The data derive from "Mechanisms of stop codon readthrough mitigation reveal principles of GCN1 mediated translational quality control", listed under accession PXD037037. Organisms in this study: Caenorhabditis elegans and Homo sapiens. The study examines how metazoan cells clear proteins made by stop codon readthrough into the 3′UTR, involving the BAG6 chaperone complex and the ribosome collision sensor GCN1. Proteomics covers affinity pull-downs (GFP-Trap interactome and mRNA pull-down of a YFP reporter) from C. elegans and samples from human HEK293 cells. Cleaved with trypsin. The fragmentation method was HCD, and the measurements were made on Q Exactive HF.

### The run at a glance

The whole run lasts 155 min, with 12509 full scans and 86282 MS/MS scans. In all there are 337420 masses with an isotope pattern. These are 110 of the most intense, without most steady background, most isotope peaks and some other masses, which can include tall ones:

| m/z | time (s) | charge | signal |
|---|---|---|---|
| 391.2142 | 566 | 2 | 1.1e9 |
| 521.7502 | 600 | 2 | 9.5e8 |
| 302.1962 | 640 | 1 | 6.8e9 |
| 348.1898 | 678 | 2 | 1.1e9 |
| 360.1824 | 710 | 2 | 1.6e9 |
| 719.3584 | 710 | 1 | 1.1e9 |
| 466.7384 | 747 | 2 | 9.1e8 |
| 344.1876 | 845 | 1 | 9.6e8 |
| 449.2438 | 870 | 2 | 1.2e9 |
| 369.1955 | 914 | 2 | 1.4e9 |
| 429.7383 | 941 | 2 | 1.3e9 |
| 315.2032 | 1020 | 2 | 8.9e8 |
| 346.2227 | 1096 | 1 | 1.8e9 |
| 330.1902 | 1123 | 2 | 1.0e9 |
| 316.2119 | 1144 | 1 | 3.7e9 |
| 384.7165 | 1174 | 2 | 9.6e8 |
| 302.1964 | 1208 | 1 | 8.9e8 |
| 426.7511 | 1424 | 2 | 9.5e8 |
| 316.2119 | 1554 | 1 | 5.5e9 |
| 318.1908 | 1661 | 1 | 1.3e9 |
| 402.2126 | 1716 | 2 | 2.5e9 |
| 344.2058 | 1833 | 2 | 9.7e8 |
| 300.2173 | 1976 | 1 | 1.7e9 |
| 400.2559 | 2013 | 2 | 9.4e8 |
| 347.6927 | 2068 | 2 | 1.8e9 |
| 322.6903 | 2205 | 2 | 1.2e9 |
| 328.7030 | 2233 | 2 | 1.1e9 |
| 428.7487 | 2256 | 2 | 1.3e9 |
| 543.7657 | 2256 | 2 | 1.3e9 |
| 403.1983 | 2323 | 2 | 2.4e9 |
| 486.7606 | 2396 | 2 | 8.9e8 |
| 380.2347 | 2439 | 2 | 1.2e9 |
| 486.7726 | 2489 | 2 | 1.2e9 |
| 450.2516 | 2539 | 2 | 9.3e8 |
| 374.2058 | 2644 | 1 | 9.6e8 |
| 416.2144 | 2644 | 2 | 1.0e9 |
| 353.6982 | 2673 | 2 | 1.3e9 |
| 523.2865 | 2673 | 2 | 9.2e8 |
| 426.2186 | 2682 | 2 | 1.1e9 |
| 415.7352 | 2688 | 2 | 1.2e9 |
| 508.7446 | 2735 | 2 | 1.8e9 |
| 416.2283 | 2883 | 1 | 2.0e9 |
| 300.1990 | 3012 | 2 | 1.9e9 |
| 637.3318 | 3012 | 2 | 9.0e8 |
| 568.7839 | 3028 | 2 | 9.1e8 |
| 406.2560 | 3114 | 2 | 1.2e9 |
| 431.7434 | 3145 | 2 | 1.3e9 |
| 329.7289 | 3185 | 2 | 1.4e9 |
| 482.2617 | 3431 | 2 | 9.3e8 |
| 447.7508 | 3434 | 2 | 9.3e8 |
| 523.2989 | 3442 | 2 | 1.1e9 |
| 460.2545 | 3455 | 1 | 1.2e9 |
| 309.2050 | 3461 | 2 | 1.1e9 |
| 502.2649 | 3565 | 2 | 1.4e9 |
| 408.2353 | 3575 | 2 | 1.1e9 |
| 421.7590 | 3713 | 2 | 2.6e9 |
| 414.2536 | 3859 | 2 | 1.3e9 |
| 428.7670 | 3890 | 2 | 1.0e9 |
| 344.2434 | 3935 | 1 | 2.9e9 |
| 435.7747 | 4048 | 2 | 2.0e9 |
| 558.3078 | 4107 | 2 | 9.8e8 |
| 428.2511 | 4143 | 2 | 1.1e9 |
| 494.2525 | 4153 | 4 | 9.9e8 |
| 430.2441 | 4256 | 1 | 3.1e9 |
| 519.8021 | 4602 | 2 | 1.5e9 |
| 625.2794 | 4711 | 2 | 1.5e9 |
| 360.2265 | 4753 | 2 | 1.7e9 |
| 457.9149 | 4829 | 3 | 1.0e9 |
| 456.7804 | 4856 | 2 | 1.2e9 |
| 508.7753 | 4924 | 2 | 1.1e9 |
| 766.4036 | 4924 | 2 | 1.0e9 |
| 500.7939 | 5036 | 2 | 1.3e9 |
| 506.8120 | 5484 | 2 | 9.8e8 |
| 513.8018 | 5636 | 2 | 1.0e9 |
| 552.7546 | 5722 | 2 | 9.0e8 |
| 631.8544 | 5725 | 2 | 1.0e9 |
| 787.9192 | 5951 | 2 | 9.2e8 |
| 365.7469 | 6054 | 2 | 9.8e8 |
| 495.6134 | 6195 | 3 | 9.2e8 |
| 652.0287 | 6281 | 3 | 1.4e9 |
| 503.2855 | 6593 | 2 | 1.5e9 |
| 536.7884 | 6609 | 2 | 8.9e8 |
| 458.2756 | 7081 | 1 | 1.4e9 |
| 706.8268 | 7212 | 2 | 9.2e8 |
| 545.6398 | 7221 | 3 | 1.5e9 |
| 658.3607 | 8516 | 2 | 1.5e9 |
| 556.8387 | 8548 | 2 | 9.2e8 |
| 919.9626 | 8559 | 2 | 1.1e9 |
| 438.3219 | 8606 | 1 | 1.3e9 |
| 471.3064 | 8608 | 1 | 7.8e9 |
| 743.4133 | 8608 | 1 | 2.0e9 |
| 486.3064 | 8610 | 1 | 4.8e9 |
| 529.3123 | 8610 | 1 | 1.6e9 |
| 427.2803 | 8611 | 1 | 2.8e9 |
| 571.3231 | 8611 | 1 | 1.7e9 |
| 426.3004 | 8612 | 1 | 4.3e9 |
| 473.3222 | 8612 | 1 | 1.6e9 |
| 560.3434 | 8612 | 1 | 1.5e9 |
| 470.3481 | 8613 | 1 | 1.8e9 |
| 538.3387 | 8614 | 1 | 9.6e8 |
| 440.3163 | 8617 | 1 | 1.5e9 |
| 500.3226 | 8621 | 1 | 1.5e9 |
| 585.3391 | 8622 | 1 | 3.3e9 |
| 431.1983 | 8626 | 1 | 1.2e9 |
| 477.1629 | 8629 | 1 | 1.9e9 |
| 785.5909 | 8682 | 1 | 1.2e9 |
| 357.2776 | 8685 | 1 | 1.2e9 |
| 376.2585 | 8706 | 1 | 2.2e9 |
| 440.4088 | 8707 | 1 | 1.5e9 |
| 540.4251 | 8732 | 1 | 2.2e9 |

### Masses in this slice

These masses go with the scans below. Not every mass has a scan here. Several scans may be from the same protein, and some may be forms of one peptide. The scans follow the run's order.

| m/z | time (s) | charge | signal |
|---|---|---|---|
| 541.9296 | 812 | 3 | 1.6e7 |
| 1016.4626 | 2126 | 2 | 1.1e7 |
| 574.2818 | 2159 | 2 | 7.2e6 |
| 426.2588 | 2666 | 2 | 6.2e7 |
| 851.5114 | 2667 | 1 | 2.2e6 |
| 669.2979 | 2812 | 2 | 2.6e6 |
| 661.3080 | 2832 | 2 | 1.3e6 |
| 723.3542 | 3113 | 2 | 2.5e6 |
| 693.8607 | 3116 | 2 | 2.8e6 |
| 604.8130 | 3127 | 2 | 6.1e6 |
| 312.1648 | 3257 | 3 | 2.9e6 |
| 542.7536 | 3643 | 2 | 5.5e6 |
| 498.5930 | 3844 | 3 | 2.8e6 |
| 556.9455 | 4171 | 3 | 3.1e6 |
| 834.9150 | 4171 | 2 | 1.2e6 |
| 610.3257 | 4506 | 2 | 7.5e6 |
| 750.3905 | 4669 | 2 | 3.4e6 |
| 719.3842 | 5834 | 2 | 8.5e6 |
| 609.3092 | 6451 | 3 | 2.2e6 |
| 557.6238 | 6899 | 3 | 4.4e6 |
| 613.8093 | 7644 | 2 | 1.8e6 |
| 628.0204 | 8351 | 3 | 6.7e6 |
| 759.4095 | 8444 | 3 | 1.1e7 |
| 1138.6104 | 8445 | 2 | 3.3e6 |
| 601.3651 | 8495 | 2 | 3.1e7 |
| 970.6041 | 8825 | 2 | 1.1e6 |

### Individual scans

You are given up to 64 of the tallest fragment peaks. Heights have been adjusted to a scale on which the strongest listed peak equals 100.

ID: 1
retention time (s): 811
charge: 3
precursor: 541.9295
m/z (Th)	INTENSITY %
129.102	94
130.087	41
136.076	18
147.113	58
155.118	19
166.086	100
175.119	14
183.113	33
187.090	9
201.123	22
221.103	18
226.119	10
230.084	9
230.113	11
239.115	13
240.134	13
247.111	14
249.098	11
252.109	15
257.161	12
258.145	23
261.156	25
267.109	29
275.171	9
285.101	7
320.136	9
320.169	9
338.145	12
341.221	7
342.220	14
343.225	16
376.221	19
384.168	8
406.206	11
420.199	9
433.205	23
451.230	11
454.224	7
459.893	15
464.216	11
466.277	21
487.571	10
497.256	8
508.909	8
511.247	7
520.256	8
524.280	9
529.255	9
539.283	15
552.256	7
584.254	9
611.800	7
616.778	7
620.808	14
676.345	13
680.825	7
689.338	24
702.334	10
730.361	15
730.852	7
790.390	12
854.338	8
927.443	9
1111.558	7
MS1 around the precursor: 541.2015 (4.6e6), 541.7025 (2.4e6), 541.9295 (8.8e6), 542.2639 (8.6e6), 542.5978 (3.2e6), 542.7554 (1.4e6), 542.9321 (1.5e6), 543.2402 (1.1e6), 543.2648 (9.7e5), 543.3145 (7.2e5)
First choice: KYNNRC[Carbamidomethyl]LDGQPMK
Conf.: 45%
From: Polymerase delta-interacting protein 3 (POLDIP3, Q9BY77, Homo sapiens), if the peptide is right
Fragment ions:
| m/z | ion |
|---|---|
| 129.102 | y1-H2O |
| 147.113 | y1 |
| 130.087 | y1-NH3 |
| 136.076 | immonium Y |
| 676.345 | b5 |
| 406.206 | b3 |
| 520.256 | b4 |
| 616.778 | b10-NH3 2+ |
| 552.256 | b9-H2O 2+ |

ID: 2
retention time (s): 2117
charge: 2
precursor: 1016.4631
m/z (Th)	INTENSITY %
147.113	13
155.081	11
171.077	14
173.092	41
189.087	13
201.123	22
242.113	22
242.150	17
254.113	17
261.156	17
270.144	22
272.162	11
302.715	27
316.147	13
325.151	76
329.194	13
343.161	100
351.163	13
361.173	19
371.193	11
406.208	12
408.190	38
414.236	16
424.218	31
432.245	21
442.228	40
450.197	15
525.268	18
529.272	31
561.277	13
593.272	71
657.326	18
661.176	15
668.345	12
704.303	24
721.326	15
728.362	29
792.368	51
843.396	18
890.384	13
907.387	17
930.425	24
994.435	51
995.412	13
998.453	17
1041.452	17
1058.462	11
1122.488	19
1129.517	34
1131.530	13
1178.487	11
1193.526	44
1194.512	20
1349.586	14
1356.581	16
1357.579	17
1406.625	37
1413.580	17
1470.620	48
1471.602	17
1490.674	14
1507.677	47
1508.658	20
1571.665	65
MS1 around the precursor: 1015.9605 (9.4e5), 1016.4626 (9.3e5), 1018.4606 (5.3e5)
First choice: no confident match

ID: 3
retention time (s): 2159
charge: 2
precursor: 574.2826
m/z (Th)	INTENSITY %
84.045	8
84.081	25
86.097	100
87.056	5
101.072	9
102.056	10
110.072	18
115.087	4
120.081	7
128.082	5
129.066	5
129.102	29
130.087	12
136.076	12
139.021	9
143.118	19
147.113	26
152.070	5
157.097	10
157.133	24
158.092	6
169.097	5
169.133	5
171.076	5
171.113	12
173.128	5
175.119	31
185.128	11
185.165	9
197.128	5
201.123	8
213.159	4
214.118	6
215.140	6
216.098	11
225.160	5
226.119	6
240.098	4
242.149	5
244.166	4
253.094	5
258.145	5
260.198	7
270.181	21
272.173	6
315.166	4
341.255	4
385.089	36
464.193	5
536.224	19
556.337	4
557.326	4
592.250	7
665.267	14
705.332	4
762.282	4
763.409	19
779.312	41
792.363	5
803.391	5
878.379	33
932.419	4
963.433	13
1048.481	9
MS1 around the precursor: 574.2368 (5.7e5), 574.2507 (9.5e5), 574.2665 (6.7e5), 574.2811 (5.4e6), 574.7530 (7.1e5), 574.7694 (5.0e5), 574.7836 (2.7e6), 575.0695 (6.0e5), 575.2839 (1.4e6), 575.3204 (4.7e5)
First choice: VGIVNESNC[Carbamidomethyl]R
Conf.: 99%
From: SUI1 domain-containing protein (eif-1, Q967F1)
Fragment ions:
| m/z | ion |
|---|---|
| 86.097 | immonium L/I |
| 779.312 | y6 |
| 878.379 | y7 |
| 175.119 | y1 |
| 129.102 | a2 |
| 270.181 | b3 |
| 143.118 | internal-GI-CO |
| 536.224 | y4 |
| 665.267 | y5 |
| 171.113 | internal-GI |
| 102.056 | immonium E |
| 157.097 | b2 |
| 185.165 | internal-IV-CO |
| 1048.481 | y9 |
| 84.045 | immonium E-H2O |
| 214.118 | internal-VN |
| 158.092 | y1-NH3 |
| 87.056 | immonium N |
| 213.159 | internal-IV |
| 762.282 | y6-NH3 |

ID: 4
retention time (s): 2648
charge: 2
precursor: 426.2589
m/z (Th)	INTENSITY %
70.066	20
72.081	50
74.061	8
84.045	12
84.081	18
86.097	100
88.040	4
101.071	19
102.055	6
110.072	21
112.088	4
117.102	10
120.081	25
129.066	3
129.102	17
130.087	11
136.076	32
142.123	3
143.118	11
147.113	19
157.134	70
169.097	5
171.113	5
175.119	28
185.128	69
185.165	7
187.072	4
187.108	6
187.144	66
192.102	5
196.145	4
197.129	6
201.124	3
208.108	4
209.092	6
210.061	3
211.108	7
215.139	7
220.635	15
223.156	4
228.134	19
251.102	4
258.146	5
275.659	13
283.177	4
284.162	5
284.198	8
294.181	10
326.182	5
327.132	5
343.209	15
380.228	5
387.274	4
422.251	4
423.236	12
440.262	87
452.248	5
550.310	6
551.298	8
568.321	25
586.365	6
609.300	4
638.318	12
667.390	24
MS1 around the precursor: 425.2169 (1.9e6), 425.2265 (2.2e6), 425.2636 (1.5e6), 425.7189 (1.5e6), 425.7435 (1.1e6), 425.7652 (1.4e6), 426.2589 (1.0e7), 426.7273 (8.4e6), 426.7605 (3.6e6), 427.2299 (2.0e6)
First choice: ALVQPPAR
Conf.: 99%
From: Probable amino acid transporter skat-1 (skat-1, P34479)
Fragment ions:
| m/z | ion |
|---|---|
| 86.097 | immonium L/I |
| 440.262 | y4 |
| 157.134 | a2 |
| 185.128 | b2 |
| 72.081 | immonium V |
| 175.119 | y1 |
| 568.321 | y5 |
| 667.390 | y6 |
| 70.066 | immonium P |
| 101.071 | immonium Q |
| 228.134 | internal-VQ |
| 220.635 | y4 2+ |
| 343.209 | y3 |
| 84.045 | immonium Q-NH3 |
| 423.236 | y4-NH3 |
| 551.298 | y5-NH3 |
| 284.198 | b3 |
| 169.097 | internal-PA |
| 326.182 | y3-NH3 |
| 112.088 | immonium R-NH3 |
| 422.251 | y4-H2O |

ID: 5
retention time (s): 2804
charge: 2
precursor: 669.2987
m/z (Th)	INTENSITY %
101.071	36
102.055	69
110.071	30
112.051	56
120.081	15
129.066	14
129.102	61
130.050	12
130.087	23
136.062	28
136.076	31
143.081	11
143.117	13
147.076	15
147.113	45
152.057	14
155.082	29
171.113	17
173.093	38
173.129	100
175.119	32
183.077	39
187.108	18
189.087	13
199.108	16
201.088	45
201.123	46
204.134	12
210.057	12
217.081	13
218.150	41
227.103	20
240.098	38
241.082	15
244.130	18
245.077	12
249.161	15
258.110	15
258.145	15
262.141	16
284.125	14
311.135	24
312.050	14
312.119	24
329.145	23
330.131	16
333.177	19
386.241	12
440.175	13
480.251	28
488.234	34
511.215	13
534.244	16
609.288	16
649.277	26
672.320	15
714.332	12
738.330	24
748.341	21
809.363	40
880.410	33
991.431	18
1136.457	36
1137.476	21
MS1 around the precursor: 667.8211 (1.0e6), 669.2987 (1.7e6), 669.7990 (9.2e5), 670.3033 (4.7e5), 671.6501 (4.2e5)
First choice: EAEQAAEEFDAK
Conf.: 99%
From: Microtubule-actin cross-linking factor 1 (vab-10, A0A1N7SYP3)
Fragment ions:
| m/z | ion |
|---|---|
| 102.055 | a1 |
| 129.102 | y1-H2O |
| 201.123 | y2-NH3 |
| 201.088 | b2 |
| 147.113 | y1 |
| 218.150 | y2 |
| 809.363 | y7 |
| 183.077 | b2-H2O |
| 173.093 | a2 |
| 101.071 | immonium Q |
| 880.410 | y8 |
| 480.251 | y4 |
| 311.135 | internal-AEQ-H2O |
| 738.330 | y6 |
| 312.119 | b3-H2O |
| 329.145 | internal-AEQ |
| 130.087 | y1-NH3 |
| 333.177 | y3 |
| 991.431 | y9-NH3 |
| 609.288 | y5 |
| 330.131 | b3 |
| 120.081 | immonium F |
| 511.215 | b5-H2O |
| 440.175 | b4-H2O |

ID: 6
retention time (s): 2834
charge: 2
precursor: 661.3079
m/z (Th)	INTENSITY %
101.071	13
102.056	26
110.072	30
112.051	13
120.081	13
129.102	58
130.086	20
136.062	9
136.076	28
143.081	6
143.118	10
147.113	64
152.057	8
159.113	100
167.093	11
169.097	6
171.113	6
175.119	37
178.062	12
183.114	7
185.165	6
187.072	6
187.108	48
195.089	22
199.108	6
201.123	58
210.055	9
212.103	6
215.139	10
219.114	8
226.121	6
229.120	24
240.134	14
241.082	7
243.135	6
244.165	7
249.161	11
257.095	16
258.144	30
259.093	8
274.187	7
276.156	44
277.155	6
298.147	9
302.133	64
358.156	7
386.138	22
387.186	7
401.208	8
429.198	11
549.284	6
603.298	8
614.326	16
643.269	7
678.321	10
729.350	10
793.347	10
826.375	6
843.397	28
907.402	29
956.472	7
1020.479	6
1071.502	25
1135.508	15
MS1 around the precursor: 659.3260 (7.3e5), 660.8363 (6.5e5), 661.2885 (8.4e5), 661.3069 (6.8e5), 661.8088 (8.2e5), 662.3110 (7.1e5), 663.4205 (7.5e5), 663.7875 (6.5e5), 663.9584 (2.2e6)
First choice: SVDINDEM[Oxidation]QVR
Conf.: 99%
From: Nucleolar complex protein 2 homolog (pro-2, O17580)
Fragment ions:
| m/z | ion |
|---|---|
| 159.113 | a2 |
| 302.133 | b3 |
| 187.108 | b2 |
| 175.119 | y1 |
| 907.402 | y7 |
| 843.397 | y7-CH4SO |
| 102.056 | immonium E |
| 1071.502 | y9-CH4SO |
| 614.326 | y5-CH4SO |
| 1135.508 | y9 |
| 101.071 | immonium Q |
| 729.350 | y6-CH4SO |
| 793.347 | y6 |
| 678.321 | y5 |
| 274.187 | y2 |
| 1020.479 | y8 |
| 169.097 | b2-H2O |
| 549.284 | y4 |

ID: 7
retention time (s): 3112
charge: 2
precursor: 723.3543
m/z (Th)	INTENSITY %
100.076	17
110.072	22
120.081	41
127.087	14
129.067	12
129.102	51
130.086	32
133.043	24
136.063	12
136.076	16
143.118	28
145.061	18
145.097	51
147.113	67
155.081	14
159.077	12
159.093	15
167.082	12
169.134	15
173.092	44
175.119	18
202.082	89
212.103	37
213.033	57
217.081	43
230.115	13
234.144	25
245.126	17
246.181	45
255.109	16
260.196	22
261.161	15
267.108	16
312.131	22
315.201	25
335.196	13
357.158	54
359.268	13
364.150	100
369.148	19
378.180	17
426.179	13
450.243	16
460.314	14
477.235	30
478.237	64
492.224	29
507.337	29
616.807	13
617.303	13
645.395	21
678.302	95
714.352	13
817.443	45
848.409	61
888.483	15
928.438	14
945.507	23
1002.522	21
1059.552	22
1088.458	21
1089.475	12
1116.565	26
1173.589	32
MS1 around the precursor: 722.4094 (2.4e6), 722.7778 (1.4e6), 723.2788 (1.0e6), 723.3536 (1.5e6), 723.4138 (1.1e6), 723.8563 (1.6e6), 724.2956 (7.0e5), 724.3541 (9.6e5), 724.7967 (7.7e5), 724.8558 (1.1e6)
First choice: SGGAGGGGGAGDANSLLK
Conf.: 99%
From: Uncharacterized protein (CELE_Y4C6A.4, Q8MXU0)
Fragment ions:
| m/z | ion |
|---|---|
| 202.082 | b3 |
| 147.113 | y1 |
| 129.102 | y1-H2O |
| 817.443 | y8 |
| 1173.589 | y14 |
| 130.086 | y1-NH3 |
| 1116.565 | y13 |
| 945.507 | y10 |
| 312.131 | b5-H2O |
| 1059.552 | y12 |
| 260.196 | y2 |
| 645.395 | y6 |
| 1002.522 | y11 |
| 369.148 | b6-H2O |
| 145.061 | b2 |
| 255.109 | b4-H2O |
| 888.483 | y9 |
| 460.314 | y4 |
| 714.352 | precursor-H2O 2+ |
| 426.179 | b7-H2O |

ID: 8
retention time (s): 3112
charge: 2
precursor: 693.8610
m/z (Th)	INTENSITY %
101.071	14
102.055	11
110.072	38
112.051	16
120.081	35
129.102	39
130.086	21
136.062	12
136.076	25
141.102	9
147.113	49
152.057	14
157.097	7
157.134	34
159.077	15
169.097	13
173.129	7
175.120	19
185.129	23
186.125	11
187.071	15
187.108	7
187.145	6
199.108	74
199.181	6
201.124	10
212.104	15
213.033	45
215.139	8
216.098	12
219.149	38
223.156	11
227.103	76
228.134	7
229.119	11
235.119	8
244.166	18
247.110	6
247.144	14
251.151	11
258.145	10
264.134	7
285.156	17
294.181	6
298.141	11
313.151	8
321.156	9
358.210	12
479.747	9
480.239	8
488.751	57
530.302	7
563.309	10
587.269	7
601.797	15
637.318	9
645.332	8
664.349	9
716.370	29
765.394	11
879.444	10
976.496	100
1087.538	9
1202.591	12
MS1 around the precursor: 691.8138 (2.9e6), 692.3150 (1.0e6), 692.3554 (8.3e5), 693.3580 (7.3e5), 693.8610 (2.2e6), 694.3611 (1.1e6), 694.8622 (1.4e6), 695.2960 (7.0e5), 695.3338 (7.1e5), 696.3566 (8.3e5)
First choice: IAPEPNTTSSLEK
Conf.: 99%
From: Microtubule-actin cross-linking factor 1 (vab-10, A0A1N7SYP3)
Fragment ions:
| m/z | ion |
|---|---|
| 976.496 | y9 |
| 488.751 | y9 2+ |
| 147.113 | y1 |
| 129.102 | y1-H2O |
| 157.134 | a2 |
| 185.129 | b2 |
| 130.086 | y1-NH3 |
| 601.797 | y11 2+ |
| 1202.591 | y11 |
| 102.055 | immonium E |
| 298.141 | internal-APE |
| 765.394 | y7 |
| 879.444 | y8 |
| 258.145 | y2-H2O |
| 563.309 | y5 |
| 479.747 | y9-H2O 2+ |
| 664.349 | y6 |
| 637.318 | y12 2+ |
| 313.151 | internal-PNT |
| 480.239 | y9-NH3 2+ |

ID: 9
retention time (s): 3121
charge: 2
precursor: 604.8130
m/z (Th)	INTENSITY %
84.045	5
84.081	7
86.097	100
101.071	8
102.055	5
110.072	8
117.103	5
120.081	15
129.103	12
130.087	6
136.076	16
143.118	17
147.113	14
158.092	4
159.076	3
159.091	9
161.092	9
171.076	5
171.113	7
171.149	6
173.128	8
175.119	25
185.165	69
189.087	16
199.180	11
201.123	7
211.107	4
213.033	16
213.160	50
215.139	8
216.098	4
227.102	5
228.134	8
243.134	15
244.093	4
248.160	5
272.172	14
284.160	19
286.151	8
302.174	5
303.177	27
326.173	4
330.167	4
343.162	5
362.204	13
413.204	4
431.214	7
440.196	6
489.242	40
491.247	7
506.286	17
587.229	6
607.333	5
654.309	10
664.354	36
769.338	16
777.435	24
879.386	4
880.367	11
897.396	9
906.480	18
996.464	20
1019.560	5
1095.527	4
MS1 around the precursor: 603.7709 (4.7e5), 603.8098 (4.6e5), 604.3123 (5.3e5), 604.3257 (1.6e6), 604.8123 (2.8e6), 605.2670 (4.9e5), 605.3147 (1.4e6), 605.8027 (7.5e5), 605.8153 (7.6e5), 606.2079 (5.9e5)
First choice: IVVQDYENTK
Conf.: 99%
From: CUB-like domain-containing protein (CELE_ZK1037.6, O45988)
Fragment ions:
| m/z | ion |
|---|---|
| 86.097 | immonium L/I |
| 185.165 | a2 |
| 213.160 | b2 |
| 996.464 | y8 |
| 769.338 | y6 |
| 136.076 | immonium Y |
| 147.113 | y1 |
| 362.204 | y3 |
| 129.103 | y1-H2O |
| 880.367 | y7-NH3 |
| 654.309 | y5 |
| 897.396 | y7 |
| 228.134 | internal-VQ |
| 101.071 | immonium Q |
| 491.247 | y4 |
| 84.081 | immonium K-NH3 |
| 130.087 | y1-NH3 |
| 440.196 | y7-H2O 2+ |
| 102.055 | immonium E |
| 343.162 | internal-VQD |
| 84.045 | immonium E-H2O |
| 248.160 | y2 |
| 244.093 | internal-QD |
| 1095.527 | y9 |
| 216.098 | internal-NT |
| 879.386 | y7-H2O |

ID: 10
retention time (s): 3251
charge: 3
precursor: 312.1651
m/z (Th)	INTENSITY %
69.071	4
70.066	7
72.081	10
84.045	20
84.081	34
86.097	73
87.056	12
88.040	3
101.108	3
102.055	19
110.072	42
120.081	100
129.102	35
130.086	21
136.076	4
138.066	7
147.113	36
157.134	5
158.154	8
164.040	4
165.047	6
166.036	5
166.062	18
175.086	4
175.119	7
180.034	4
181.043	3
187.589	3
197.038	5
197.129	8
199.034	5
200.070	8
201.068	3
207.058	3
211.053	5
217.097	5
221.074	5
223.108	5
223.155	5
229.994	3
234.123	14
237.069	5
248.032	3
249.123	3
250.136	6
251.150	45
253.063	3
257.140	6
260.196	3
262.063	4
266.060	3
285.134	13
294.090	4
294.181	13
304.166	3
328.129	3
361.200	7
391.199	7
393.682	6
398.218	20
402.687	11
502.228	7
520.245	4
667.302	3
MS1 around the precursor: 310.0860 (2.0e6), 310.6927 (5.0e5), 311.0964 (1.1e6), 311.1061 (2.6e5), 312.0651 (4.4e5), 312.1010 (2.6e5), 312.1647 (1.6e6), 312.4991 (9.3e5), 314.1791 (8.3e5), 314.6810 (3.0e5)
First choice: IHFENFK
Conf.: 95%
From: Galectin (lec-11, Q94215)
Fragment ions:
| m/z | ion |
|---|---|
| 120.081 | immonium F |
| 86.097 | immonium L/I |
| 251.150 | b2 |
| 110.072 | immonium H |
| 147.113 | y1 |
| 129.102 | y1-H2O |
| 84.081 | immonium K-NH3 |
| 130.086 | y1-NH3 |
| 84.045 | immonium E-H2O |
| 398.218 | b3 |
| 102.055 | immonium E |
| 294.181 | y2 |
| 285.134 | internal-HF |
| 87.056 | immonium N |
| 402.687 | y6-NH3 2+ |
| 391.199 | y3-NH3 |
| 257.140 | internal-HF-CO |
| 223.155 | a2 |
| 520.245 | y4-NH3 |
| 101.108 | immonium K |
| 667.302 | y5-NH3 |

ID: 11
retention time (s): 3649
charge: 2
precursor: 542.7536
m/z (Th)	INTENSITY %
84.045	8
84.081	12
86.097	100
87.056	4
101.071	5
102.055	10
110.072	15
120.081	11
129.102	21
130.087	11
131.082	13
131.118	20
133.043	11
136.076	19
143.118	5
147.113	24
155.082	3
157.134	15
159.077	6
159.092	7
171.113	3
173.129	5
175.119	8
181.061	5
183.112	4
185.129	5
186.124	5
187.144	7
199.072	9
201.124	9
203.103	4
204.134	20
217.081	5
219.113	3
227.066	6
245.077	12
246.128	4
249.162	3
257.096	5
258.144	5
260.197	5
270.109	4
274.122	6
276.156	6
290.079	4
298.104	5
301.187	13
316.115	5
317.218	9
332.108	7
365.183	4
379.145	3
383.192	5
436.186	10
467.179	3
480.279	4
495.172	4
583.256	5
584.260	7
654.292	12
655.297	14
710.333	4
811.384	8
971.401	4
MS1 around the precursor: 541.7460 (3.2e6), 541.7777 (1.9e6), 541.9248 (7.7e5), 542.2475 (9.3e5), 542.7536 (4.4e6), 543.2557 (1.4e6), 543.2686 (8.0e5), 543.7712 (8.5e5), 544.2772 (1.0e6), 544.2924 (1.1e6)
First choice: LC[Carbamidomethyl]TDDYLGK
Conf.: 99%
From: Lipase lipl-5 (lipl-5, O61866)
Fragment ions:
| m/z | ion |
|---|---|
| 86.097 | immonium L/I |
| 147.113 | y1 |
| 129.102 | y1-H2O |
| 204.134 | y2 |
| 136.076 | immonium Y |
| 84.081 | immonium K-NH3 |
| 130.087 | y1-NH3 |
| 133.043 | immonium C(cam) |
| 317.218 | y3 |
| 811.384 | y7 |
| 332.108 | internal-TDD |
| 274.122 | b2 |
| 186.124 | y2-H2O |
| 495.172 | internal-TDDY |
| 710.333 | y6 |
| 246.128 | a2 |
| 480.279 | y4 |

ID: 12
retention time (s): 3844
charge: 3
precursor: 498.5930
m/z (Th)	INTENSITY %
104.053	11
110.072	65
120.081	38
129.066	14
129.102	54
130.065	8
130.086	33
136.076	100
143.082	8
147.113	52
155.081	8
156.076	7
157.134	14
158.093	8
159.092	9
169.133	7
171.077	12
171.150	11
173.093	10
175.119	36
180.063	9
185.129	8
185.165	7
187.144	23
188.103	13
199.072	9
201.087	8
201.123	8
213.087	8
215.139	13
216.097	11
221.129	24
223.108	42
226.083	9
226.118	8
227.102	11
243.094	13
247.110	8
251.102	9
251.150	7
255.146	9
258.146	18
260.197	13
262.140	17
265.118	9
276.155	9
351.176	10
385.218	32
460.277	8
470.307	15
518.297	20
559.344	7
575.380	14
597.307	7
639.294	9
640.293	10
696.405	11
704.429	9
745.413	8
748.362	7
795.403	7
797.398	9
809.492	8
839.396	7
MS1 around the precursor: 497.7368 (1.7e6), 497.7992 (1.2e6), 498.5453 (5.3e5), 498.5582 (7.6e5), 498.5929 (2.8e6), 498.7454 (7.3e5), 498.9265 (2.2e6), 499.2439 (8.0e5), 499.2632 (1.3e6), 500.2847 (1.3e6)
First choice: NTENPEIHVAIEK
Conf.: 99%
From: AD domain-containing protein (CELE_D1007.4, O01871)
Fragment ions:
| m/z | ion |
|---|---|
| 110.072 | immonium H |
| 129.102 | y1-H2O |
| 147.113 | y1 |
| 130.086 | y1-NH3 |
| 518.297 | y9 2+ |
| 258.146 | y2-H2O |
| 188.103 | a2 |
| 696.405 | y6 |
| 216.097 | b2 |
| 199.072 | b2-NH3 |
| 276.155 | y2 |
| 460.277 | y4 |
| 809.492 | y7 |
| 559.344 | y5 |

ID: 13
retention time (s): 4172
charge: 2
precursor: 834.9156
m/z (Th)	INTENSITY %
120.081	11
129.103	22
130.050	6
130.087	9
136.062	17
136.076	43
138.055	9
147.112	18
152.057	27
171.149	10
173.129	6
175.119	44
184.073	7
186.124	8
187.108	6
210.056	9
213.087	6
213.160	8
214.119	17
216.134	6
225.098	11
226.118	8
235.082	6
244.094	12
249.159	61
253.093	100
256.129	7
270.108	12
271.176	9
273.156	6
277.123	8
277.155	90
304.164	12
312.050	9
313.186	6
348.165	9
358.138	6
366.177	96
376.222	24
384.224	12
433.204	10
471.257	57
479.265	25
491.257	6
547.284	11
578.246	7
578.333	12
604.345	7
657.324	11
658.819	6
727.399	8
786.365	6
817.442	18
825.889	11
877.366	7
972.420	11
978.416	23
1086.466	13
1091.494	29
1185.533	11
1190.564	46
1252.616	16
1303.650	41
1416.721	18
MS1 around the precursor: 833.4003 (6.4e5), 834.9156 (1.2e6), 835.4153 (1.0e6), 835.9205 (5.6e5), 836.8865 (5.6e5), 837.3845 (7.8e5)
First choice: DHLIVITNNTDEER
Conf.: 99%
From: T-complex protein 11-like protein 1 (CELE_M05D6.2, G5ECL1)
Fragment ions:
| m/z | ion |
|---|---|
| 253.093 | b2 |
| 366.177 | b3 |
| 1190.564 | y10 |
| 175.119 | y1 |
| 1303.650 | y11 |
| 1091.494 | y9 |
| 479.265 | b4 |
| 978.416 | y8 |
| 1416.721 | y12 |
| 578.333 | b5 |
| 304.164 | y2 |
| 225.098 | a2 |
| 433.204 | y3 |
| 348.165 | b3-H2O |
| 213.160 | internal-IV |
| 877.366 | y7 |
| 235.082 | b2-H2O |

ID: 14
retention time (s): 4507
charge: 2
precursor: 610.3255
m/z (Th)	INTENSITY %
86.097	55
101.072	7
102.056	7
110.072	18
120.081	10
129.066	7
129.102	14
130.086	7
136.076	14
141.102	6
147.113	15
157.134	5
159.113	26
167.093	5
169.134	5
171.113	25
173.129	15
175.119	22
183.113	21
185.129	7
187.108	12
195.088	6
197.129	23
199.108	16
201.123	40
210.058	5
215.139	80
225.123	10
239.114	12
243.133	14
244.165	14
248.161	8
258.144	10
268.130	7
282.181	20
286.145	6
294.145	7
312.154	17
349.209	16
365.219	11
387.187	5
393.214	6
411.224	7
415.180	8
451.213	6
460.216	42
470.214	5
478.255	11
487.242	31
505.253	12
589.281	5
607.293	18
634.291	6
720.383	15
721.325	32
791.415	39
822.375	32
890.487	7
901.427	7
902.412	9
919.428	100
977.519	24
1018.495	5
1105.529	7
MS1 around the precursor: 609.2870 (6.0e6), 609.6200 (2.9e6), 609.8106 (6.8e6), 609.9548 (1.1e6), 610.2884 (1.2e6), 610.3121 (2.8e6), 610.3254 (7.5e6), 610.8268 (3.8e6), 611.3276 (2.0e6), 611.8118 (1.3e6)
First choice: EISVAIEETTK
Conf.: 99%
From: Ulp1 protease family, C-terminal catalytic domain containing protein (CELE_Y94H6A.10, Q75MI6)
Fragment ions:
| m/z | ion |
|---|---|
| 215.139 | a2 |
| 86.097 | immonium L/I |
| 791.415 | y7 |
| 977.519 | y9 |
| 607.293 | y5 |
| 312.154 | b3-H2O |
| 349.209 | y3 |
| 720.383 | y6 |
| 147.113 | y1 |
| 243.133 | b2 |
| 129.102 | y1-H2O |
| 478.255 | y4 |
| 225.123 | b2-H2O |
| 258.144 | internal-SVA |
| 248.161 | y2 |
| 102.056 | a1 |
| 890.487 | y8 |
| 130.086 | y1-NH3 |
| 411.224 | b4-H2O |
| 589.281 | y5-H2O |

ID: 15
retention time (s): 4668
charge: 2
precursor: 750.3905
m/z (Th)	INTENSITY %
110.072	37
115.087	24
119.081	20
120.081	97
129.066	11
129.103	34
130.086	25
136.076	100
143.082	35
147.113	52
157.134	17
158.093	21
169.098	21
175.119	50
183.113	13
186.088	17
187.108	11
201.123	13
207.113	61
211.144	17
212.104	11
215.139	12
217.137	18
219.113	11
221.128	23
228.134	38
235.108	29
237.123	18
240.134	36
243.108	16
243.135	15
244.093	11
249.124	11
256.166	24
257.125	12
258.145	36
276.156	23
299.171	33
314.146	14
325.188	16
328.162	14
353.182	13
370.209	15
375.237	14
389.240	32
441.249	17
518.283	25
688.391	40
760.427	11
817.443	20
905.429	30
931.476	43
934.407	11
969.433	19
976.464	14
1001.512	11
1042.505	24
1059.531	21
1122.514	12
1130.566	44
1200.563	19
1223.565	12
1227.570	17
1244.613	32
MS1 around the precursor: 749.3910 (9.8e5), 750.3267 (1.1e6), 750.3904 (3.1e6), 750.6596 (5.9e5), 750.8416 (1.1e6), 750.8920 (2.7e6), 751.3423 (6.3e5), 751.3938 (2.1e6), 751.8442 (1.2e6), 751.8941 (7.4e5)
First choice: AALNAQNEGLELEK
Conf.: 99%
From: Microtubule-actin cross-linking factor 1 (vab-10, A0A1N7SYP3)
Fragment ions:
| m/z | ion |
|---|---|
| 147.113 | y1 |
| 1130.566 | y10 |
| 931.476 | y8 |
| 688.391 | y6 |
| 258.145 | y2-H2O |
| 143.082 | b2 |
| 129.103 | y1-H2O |
| 299.171 | internal-ALN |
| 1244.613 | y11 |
| 389.240 | y3 |
| 518.283 | y4 |
| 130.086 | y1-NH3 |
| 115.087 | a2 |
| 1042.505 | y9-NH3 |
| 256.166 | b3 |
| 276.156 | y2 |
| 1059.531 | y9 |
| 441.249 | b5 |
| 370.209 | b4 |
| 314.146 | internal-NAQ |
| 353.182 | b4-NH3 |

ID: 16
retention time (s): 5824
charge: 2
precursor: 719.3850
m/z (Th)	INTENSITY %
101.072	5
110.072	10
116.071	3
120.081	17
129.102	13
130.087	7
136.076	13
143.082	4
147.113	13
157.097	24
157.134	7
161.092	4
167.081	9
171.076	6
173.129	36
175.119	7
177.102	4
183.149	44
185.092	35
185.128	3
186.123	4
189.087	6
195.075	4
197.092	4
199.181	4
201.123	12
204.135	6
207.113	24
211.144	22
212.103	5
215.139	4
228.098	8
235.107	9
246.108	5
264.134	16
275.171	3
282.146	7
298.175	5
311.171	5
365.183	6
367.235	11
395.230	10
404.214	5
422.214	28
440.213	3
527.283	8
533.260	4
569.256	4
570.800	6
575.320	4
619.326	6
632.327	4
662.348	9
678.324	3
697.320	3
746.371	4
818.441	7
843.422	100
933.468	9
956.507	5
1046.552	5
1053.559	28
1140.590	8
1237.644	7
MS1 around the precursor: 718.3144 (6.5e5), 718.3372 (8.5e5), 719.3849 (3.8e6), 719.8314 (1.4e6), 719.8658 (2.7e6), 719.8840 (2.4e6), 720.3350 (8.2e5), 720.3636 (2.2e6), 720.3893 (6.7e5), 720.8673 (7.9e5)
First choice: SIPSPIPNVEEGAK
Conf.: 98%
From: CUB_2 domain-containing protein (CELE_Y46D2A.2, Q9N4X1)
Fragment ions:
| m/z | ion |
|---|---|
| 843.422 | y8 |
| 183.149 | internal-IP-CO |
| 173.129 | a2 |
| 185.092 | internal-PS |
| 422.214 | y8 2+ |
| 1053.559 | y10 |
| 157.097 | internal-PS-CO |
| 211.144 | internal-IP |
| 264.134 | internal-PSP-H2O |
| 129.102 | y1-H2O |
| 147.113 | y1 |
| 201.123 | b2 |
| 395.230 | internal-IPSP |
| 167.081 | internal-PS-H2O |
| 1140.590 | y11 |
| 527.283 | y10 2+ |
| 282.146 | internal-PSP |
| 1237.644 | y12 |
| 130.087 | y1-NH3 |
| 619.326 | y12 2+ |
| 570.800 | y11 2+ |
| 404.214 | y4 |
| 212.103 | internal-PN |
| 956.507 | y9 |
| 298.175 | b3 |
| 311.171 | internal-PNV |
| 533.260 | y5 |
| 632.327 | y6 |
| 746.371 | y7 |
| 569.256 | internal-PNVEE |
| 275.171 | y3 |
| 440.213 | internal-PNVE |

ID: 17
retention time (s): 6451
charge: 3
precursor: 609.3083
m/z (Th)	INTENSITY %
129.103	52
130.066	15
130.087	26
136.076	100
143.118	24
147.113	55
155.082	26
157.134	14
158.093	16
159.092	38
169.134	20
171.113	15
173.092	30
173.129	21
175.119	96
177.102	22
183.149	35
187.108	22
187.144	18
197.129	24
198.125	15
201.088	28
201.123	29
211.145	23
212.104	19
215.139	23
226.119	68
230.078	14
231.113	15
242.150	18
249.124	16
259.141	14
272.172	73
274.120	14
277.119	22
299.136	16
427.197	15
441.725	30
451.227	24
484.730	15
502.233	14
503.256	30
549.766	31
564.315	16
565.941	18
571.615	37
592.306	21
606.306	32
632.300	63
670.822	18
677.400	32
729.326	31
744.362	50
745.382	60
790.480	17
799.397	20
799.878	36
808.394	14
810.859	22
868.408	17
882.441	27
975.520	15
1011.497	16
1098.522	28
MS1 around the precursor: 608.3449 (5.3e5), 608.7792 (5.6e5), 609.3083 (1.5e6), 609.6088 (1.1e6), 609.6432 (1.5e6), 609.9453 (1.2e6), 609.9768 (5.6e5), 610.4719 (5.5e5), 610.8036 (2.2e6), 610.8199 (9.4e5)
First choice: LPQFELSEHLEAQER
Conf.: 99%
From: AP-3 complex subunit delta (apd-3, O16637)
Fragment ions:
| m/z | ion |
|---|---|
| 175.119 | y1 |
| 632.300 | y5 |
| 745.382 | y6 |
| 744.362 | y12 2+ |
| 571.615 | y14 3+ |
| 799.878 | y13-NH3 2+ |
| 183.149 | a2 |
| 606.306 | y10 2+ |
| 549.766 | y9 2+ |
| 503.256 | y4 |
| 441.725 | y7 2+ |
| 1098.522 | y9 |
| 882.441 | y7 |
| 451.227 | internal-HLEA |
| 211.145 | b2 |
| 799.397 | y13-H2O 2+ |
| 670.822 | y11 2+ |
| 158.093 | y1-NH3 |
| 1011.497 | y8 |
| 502.233 | internal-PQFE |
| 808.394 | y13 2+ |

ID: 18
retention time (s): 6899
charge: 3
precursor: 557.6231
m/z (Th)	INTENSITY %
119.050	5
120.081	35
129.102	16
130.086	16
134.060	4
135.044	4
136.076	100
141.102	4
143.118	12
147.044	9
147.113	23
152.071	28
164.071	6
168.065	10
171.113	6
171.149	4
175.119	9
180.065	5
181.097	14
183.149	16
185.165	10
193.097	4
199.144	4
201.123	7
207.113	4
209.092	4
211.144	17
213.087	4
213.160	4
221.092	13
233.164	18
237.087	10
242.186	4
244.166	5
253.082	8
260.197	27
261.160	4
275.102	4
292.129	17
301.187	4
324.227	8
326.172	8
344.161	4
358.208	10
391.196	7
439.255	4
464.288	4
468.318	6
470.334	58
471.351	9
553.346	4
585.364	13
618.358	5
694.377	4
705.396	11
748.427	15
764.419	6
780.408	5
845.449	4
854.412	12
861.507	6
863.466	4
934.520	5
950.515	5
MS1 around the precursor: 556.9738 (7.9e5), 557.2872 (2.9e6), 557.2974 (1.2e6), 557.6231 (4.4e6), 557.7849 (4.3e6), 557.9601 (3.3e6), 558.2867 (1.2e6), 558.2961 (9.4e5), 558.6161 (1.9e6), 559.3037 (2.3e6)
First choice: YQVISDTGTSFLGGPK isolated at M+1
Conf.: 99%
From: Peptidase A1 domain-containing protein (asp-5, O01532)
Fragment ions:
| m/z | ion |
|---|---|
| 136.076 | immonium Y |
| 120.081 | immonium F |
| 147.113 | y1 |
| 292.129 | b2 |
| 129.102 | y1-H2O |
| 130.086 | y1-NH3 |
| 705.396 | y7 |
| 358.208 | y4 |
| 391.196 | b3 |
| 244.166 | y2 |
| 618.358 | y6 |
| 275.102 | b2-NH3 |
| 845.449 | y9-H2O |
| 301.187 | y3 |
| 863.466 | y9 |

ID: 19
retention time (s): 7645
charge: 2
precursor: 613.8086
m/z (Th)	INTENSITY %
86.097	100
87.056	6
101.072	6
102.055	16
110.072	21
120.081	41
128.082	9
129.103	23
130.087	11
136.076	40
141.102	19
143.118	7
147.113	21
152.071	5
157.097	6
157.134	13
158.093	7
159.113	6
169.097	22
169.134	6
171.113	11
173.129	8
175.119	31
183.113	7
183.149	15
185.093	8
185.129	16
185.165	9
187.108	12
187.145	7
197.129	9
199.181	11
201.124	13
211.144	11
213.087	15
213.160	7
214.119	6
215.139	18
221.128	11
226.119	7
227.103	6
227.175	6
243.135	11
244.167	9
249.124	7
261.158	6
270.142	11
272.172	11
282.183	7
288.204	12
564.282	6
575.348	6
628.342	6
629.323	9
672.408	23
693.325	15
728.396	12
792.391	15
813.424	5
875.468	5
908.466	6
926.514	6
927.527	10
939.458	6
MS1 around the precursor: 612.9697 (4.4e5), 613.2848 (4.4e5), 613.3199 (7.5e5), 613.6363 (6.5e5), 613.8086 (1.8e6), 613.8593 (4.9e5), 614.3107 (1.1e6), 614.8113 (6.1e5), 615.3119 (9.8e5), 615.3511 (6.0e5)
First choice: VSTFVEEM[Oxidation]LR
Conf.: 99%
From: T-complex protein 11-like protein 1 (CELE_M05D6.2, G5ECL1)
Fragment ions:
| m/z | ion |
|---|---|
| 86.097 | immonium L/I |
| 120.081 | immonium F |
| 175.119 | y1 |
| 169.097 | b2-H2O |
| 102.055 | immonium E |
| 693.325 | y5 |
| 288.204 | y2 |
| 187.108 | b2 |
| 728.396 | y6-CH4SO |
| 270.142 | b3-H2O |
| 629.323 | y5-CH4SO |
| 158.093 | y1-NH3 |
| 939.458 | y7 |
| 159.113 | a2 |
| 564.282 | y4 |
| 875.468 | y7-CH4SO |

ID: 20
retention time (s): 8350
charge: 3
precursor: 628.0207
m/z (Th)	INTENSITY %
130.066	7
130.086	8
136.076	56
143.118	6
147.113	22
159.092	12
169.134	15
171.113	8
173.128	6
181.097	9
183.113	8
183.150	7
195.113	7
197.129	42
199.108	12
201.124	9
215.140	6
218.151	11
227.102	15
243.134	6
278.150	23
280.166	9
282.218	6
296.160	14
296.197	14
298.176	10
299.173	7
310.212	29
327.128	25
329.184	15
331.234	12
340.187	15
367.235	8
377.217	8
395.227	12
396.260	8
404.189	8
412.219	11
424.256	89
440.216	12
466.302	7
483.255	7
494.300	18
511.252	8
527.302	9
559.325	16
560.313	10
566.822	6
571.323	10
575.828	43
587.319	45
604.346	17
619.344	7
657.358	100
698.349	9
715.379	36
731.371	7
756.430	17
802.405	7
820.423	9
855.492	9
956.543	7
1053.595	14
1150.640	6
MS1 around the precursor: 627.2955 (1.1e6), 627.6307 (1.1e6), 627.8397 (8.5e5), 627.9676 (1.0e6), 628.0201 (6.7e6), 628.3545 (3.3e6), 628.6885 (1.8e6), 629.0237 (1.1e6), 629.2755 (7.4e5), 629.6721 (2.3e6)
First choice: no reliable match

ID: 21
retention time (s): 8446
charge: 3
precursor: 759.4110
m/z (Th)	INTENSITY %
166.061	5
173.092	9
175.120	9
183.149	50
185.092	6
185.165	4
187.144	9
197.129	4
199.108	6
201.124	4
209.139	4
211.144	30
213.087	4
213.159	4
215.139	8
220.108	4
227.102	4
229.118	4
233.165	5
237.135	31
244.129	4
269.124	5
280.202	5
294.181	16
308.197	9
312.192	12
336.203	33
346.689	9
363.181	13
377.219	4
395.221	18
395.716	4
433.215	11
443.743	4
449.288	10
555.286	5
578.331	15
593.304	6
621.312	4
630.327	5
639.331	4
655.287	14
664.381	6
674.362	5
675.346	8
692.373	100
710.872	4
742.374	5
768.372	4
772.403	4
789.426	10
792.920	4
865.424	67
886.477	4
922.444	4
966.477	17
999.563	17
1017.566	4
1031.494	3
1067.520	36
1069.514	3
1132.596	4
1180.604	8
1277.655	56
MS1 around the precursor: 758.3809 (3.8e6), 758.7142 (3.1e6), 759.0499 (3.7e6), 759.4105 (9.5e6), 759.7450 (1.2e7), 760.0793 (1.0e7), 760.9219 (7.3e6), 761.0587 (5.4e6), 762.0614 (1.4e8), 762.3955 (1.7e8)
First choice: VHVIENPPIPLTTPIYEGMR
Conf.: 99%
From: Galectin (lec-11, Q94215)
Fragment ions:
| m/z | ion |
|---|---|
| 692.373 | b6 |
| 865.424 | y7 |
| 1277.655 | y11 |
| 183.149 | internal-PI-CO |
| 1067.520 | y9 |
| 336.203 | b3 |
| 237.135 | b2 |
| 211.144 | internal-PI |
| 395.221 | b7 2+ |
| 966.477 | y8 |
| 999.563 | b9 |
| 294.181 | internal-PLT-H2O |
| 578.331 | b5 |
| 655.287 | y5 |
| 363.181 | y3 |
| 312.192 | internal-PLT |
| 433.215 | y7 2+ |
| 789.426 | b7 |
| 449.288 | b4 |
| 187.144 | internal-LT-CO |
| 308.197 | internal-PPI |
| 175.120 | y1 |
| 346.689 | b6 2+ |
| 675.346 | b6-NH3 |
| 1180.604 | y10 |
| 215.139 | internal-LT |
| 664.381 | a6 |
| 199.108 | internal-TP |
| 630.327 | y11-H2O 2+ |
| 674.362 | b6-H2O |
| 768.372 | y6 |
| 792.920 | y14 2+ |
| 185.165 | internal-VI-CO |
| 443.743 | b8 2+ |
| 197.129 | internal-LT-H2O |
| 209.139 | a2 |
| 886.477 | b8 |
| 639.331 | y11 2+ |
| 772.403 | b7-NH3 |
| 213.159 | internal-VI |

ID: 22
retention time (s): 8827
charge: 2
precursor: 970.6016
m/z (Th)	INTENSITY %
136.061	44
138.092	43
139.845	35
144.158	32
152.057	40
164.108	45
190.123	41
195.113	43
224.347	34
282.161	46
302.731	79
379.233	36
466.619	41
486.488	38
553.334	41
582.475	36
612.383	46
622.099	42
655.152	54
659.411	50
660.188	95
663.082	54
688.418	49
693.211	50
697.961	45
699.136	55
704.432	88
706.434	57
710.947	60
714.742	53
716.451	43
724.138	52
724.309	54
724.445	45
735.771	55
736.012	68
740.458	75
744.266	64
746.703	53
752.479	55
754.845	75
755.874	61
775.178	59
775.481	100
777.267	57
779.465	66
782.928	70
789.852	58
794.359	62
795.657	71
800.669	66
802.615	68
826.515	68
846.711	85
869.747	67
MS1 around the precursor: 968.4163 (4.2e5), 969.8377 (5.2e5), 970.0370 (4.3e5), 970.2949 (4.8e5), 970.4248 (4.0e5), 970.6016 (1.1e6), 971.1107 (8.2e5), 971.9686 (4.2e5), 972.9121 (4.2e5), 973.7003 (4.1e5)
First choice: MIIIIIEIIEKTEIIR
Conf.: 45%
From: Plectin (PLEC, Q15149, Homo sapiens), if the peptide is right
Fragment ions:
| m/z | ion |
|---|---|
| 826.515 | b7 |

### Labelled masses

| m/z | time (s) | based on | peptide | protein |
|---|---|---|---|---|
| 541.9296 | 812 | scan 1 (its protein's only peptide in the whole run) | KYNNRC[Carbamidomethyl]LDGQPMK (only a guess) | POLDIP3, if the peptide is right (rests on one peptide) |
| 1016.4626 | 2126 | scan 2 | unknown | - |
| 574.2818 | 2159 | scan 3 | VGIVNESNC[Carbamidomethyl]R | eif-1 |
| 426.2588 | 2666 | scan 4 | ALVQPPAR | skat-1 |
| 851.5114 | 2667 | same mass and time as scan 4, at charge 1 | ALVQPPAR | skat-1 |
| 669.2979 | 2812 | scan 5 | EAEQAAEEFDAK | vab-10 |
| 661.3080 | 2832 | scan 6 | SVDINDEM[Oxidation]QVR | pro-2 |
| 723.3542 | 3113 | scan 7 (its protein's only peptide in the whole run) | SGGAGGGGGAGDANSLLK | Uncharacterized protein (Q8MXU0) (rests on one peptide) |
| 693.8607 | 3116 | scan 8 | IAPEPNTTSSLEK | vab-10 |
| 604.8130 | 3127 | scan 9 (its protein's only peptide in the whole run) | IVVQDYENTK | CUB-like domain-containing protein (O45988) (rests on one peptide) |
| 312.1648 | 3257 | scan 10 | IHFENFK | lec-11 |
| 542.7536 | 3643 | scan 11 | LC[Carbamidomethyl]TDDYLGK | lipl-5 |
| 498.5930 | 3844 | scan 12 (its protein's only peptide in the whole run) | NTENPEIHVAIEK | AD domain-containing protein (O01871) (rests on one peptide) |
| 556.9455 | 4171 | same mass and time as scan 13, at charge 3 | DHLIVITNNTDEER | T-complex protein 11-like protein 1 (G5ECL1) |
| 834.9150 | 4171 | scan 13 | DHLIVITNNTDEER | T-complex protein 11-like protein 1 (G5ECL1) |
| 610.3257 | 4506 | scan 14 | EISVAIEETTK | Ulp1 protease family, C-terminal catalytic domain containing protein (Q75MI6) |
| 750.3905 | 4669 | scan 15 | AALNAQNEGLELEK | vab-10 |
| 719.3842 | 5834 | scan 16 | SIPSPIPNVEEGAK | CUB_2 domain-containing protein (Q9N4X1) |
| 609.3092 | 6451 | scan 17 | LPQFELSEHLEAQER | apd-3 |
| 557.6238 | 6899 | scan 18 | YQVISDTGTSFLGGPK isolated at M+1 | asp-5 |
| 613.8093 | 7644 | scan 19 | VSTFVEEM[Oxidation]LR | T-complex protein 11-like protein 1 (G5ECL1) |
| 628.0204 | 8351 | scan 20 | unknown | - |
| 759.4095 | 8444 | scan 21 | VHVIENPPIPLTTPIYEGMR | lec-11 |
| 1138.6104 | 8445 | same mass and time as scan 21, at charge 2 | VHVIENPPIPLTTPIYEGMR | lec-11 |
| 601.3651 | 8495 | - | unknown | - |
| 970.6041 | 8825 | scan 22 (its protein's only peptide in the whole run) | MIIIIIEIIEKTEIIR (only a guess) | PLEC, if the peptide is right (rests on one peptide) |

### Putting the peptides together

- Scans 5, 8 and 15: 3 peptides of Microtubule-actin cross-linking factor 1 (vab-10, A0A1N7SYP3). These scans cover residues 2455-2468, 4336-4348 and 4529-4540 of its 5059 residues.
- Scans 10 and 21: 2 peptides of Galectin (lec-11, Q94215). These scans cover residues 2-21 and 138-144 of its 232 residues.
- Scans 13 and 19: 2 peptides of T-complex protein 11-like protein 1 (CELE_M05D6.2, G5ECL1). These scans cover residues 367-380 and 437-446 of its 521 residues.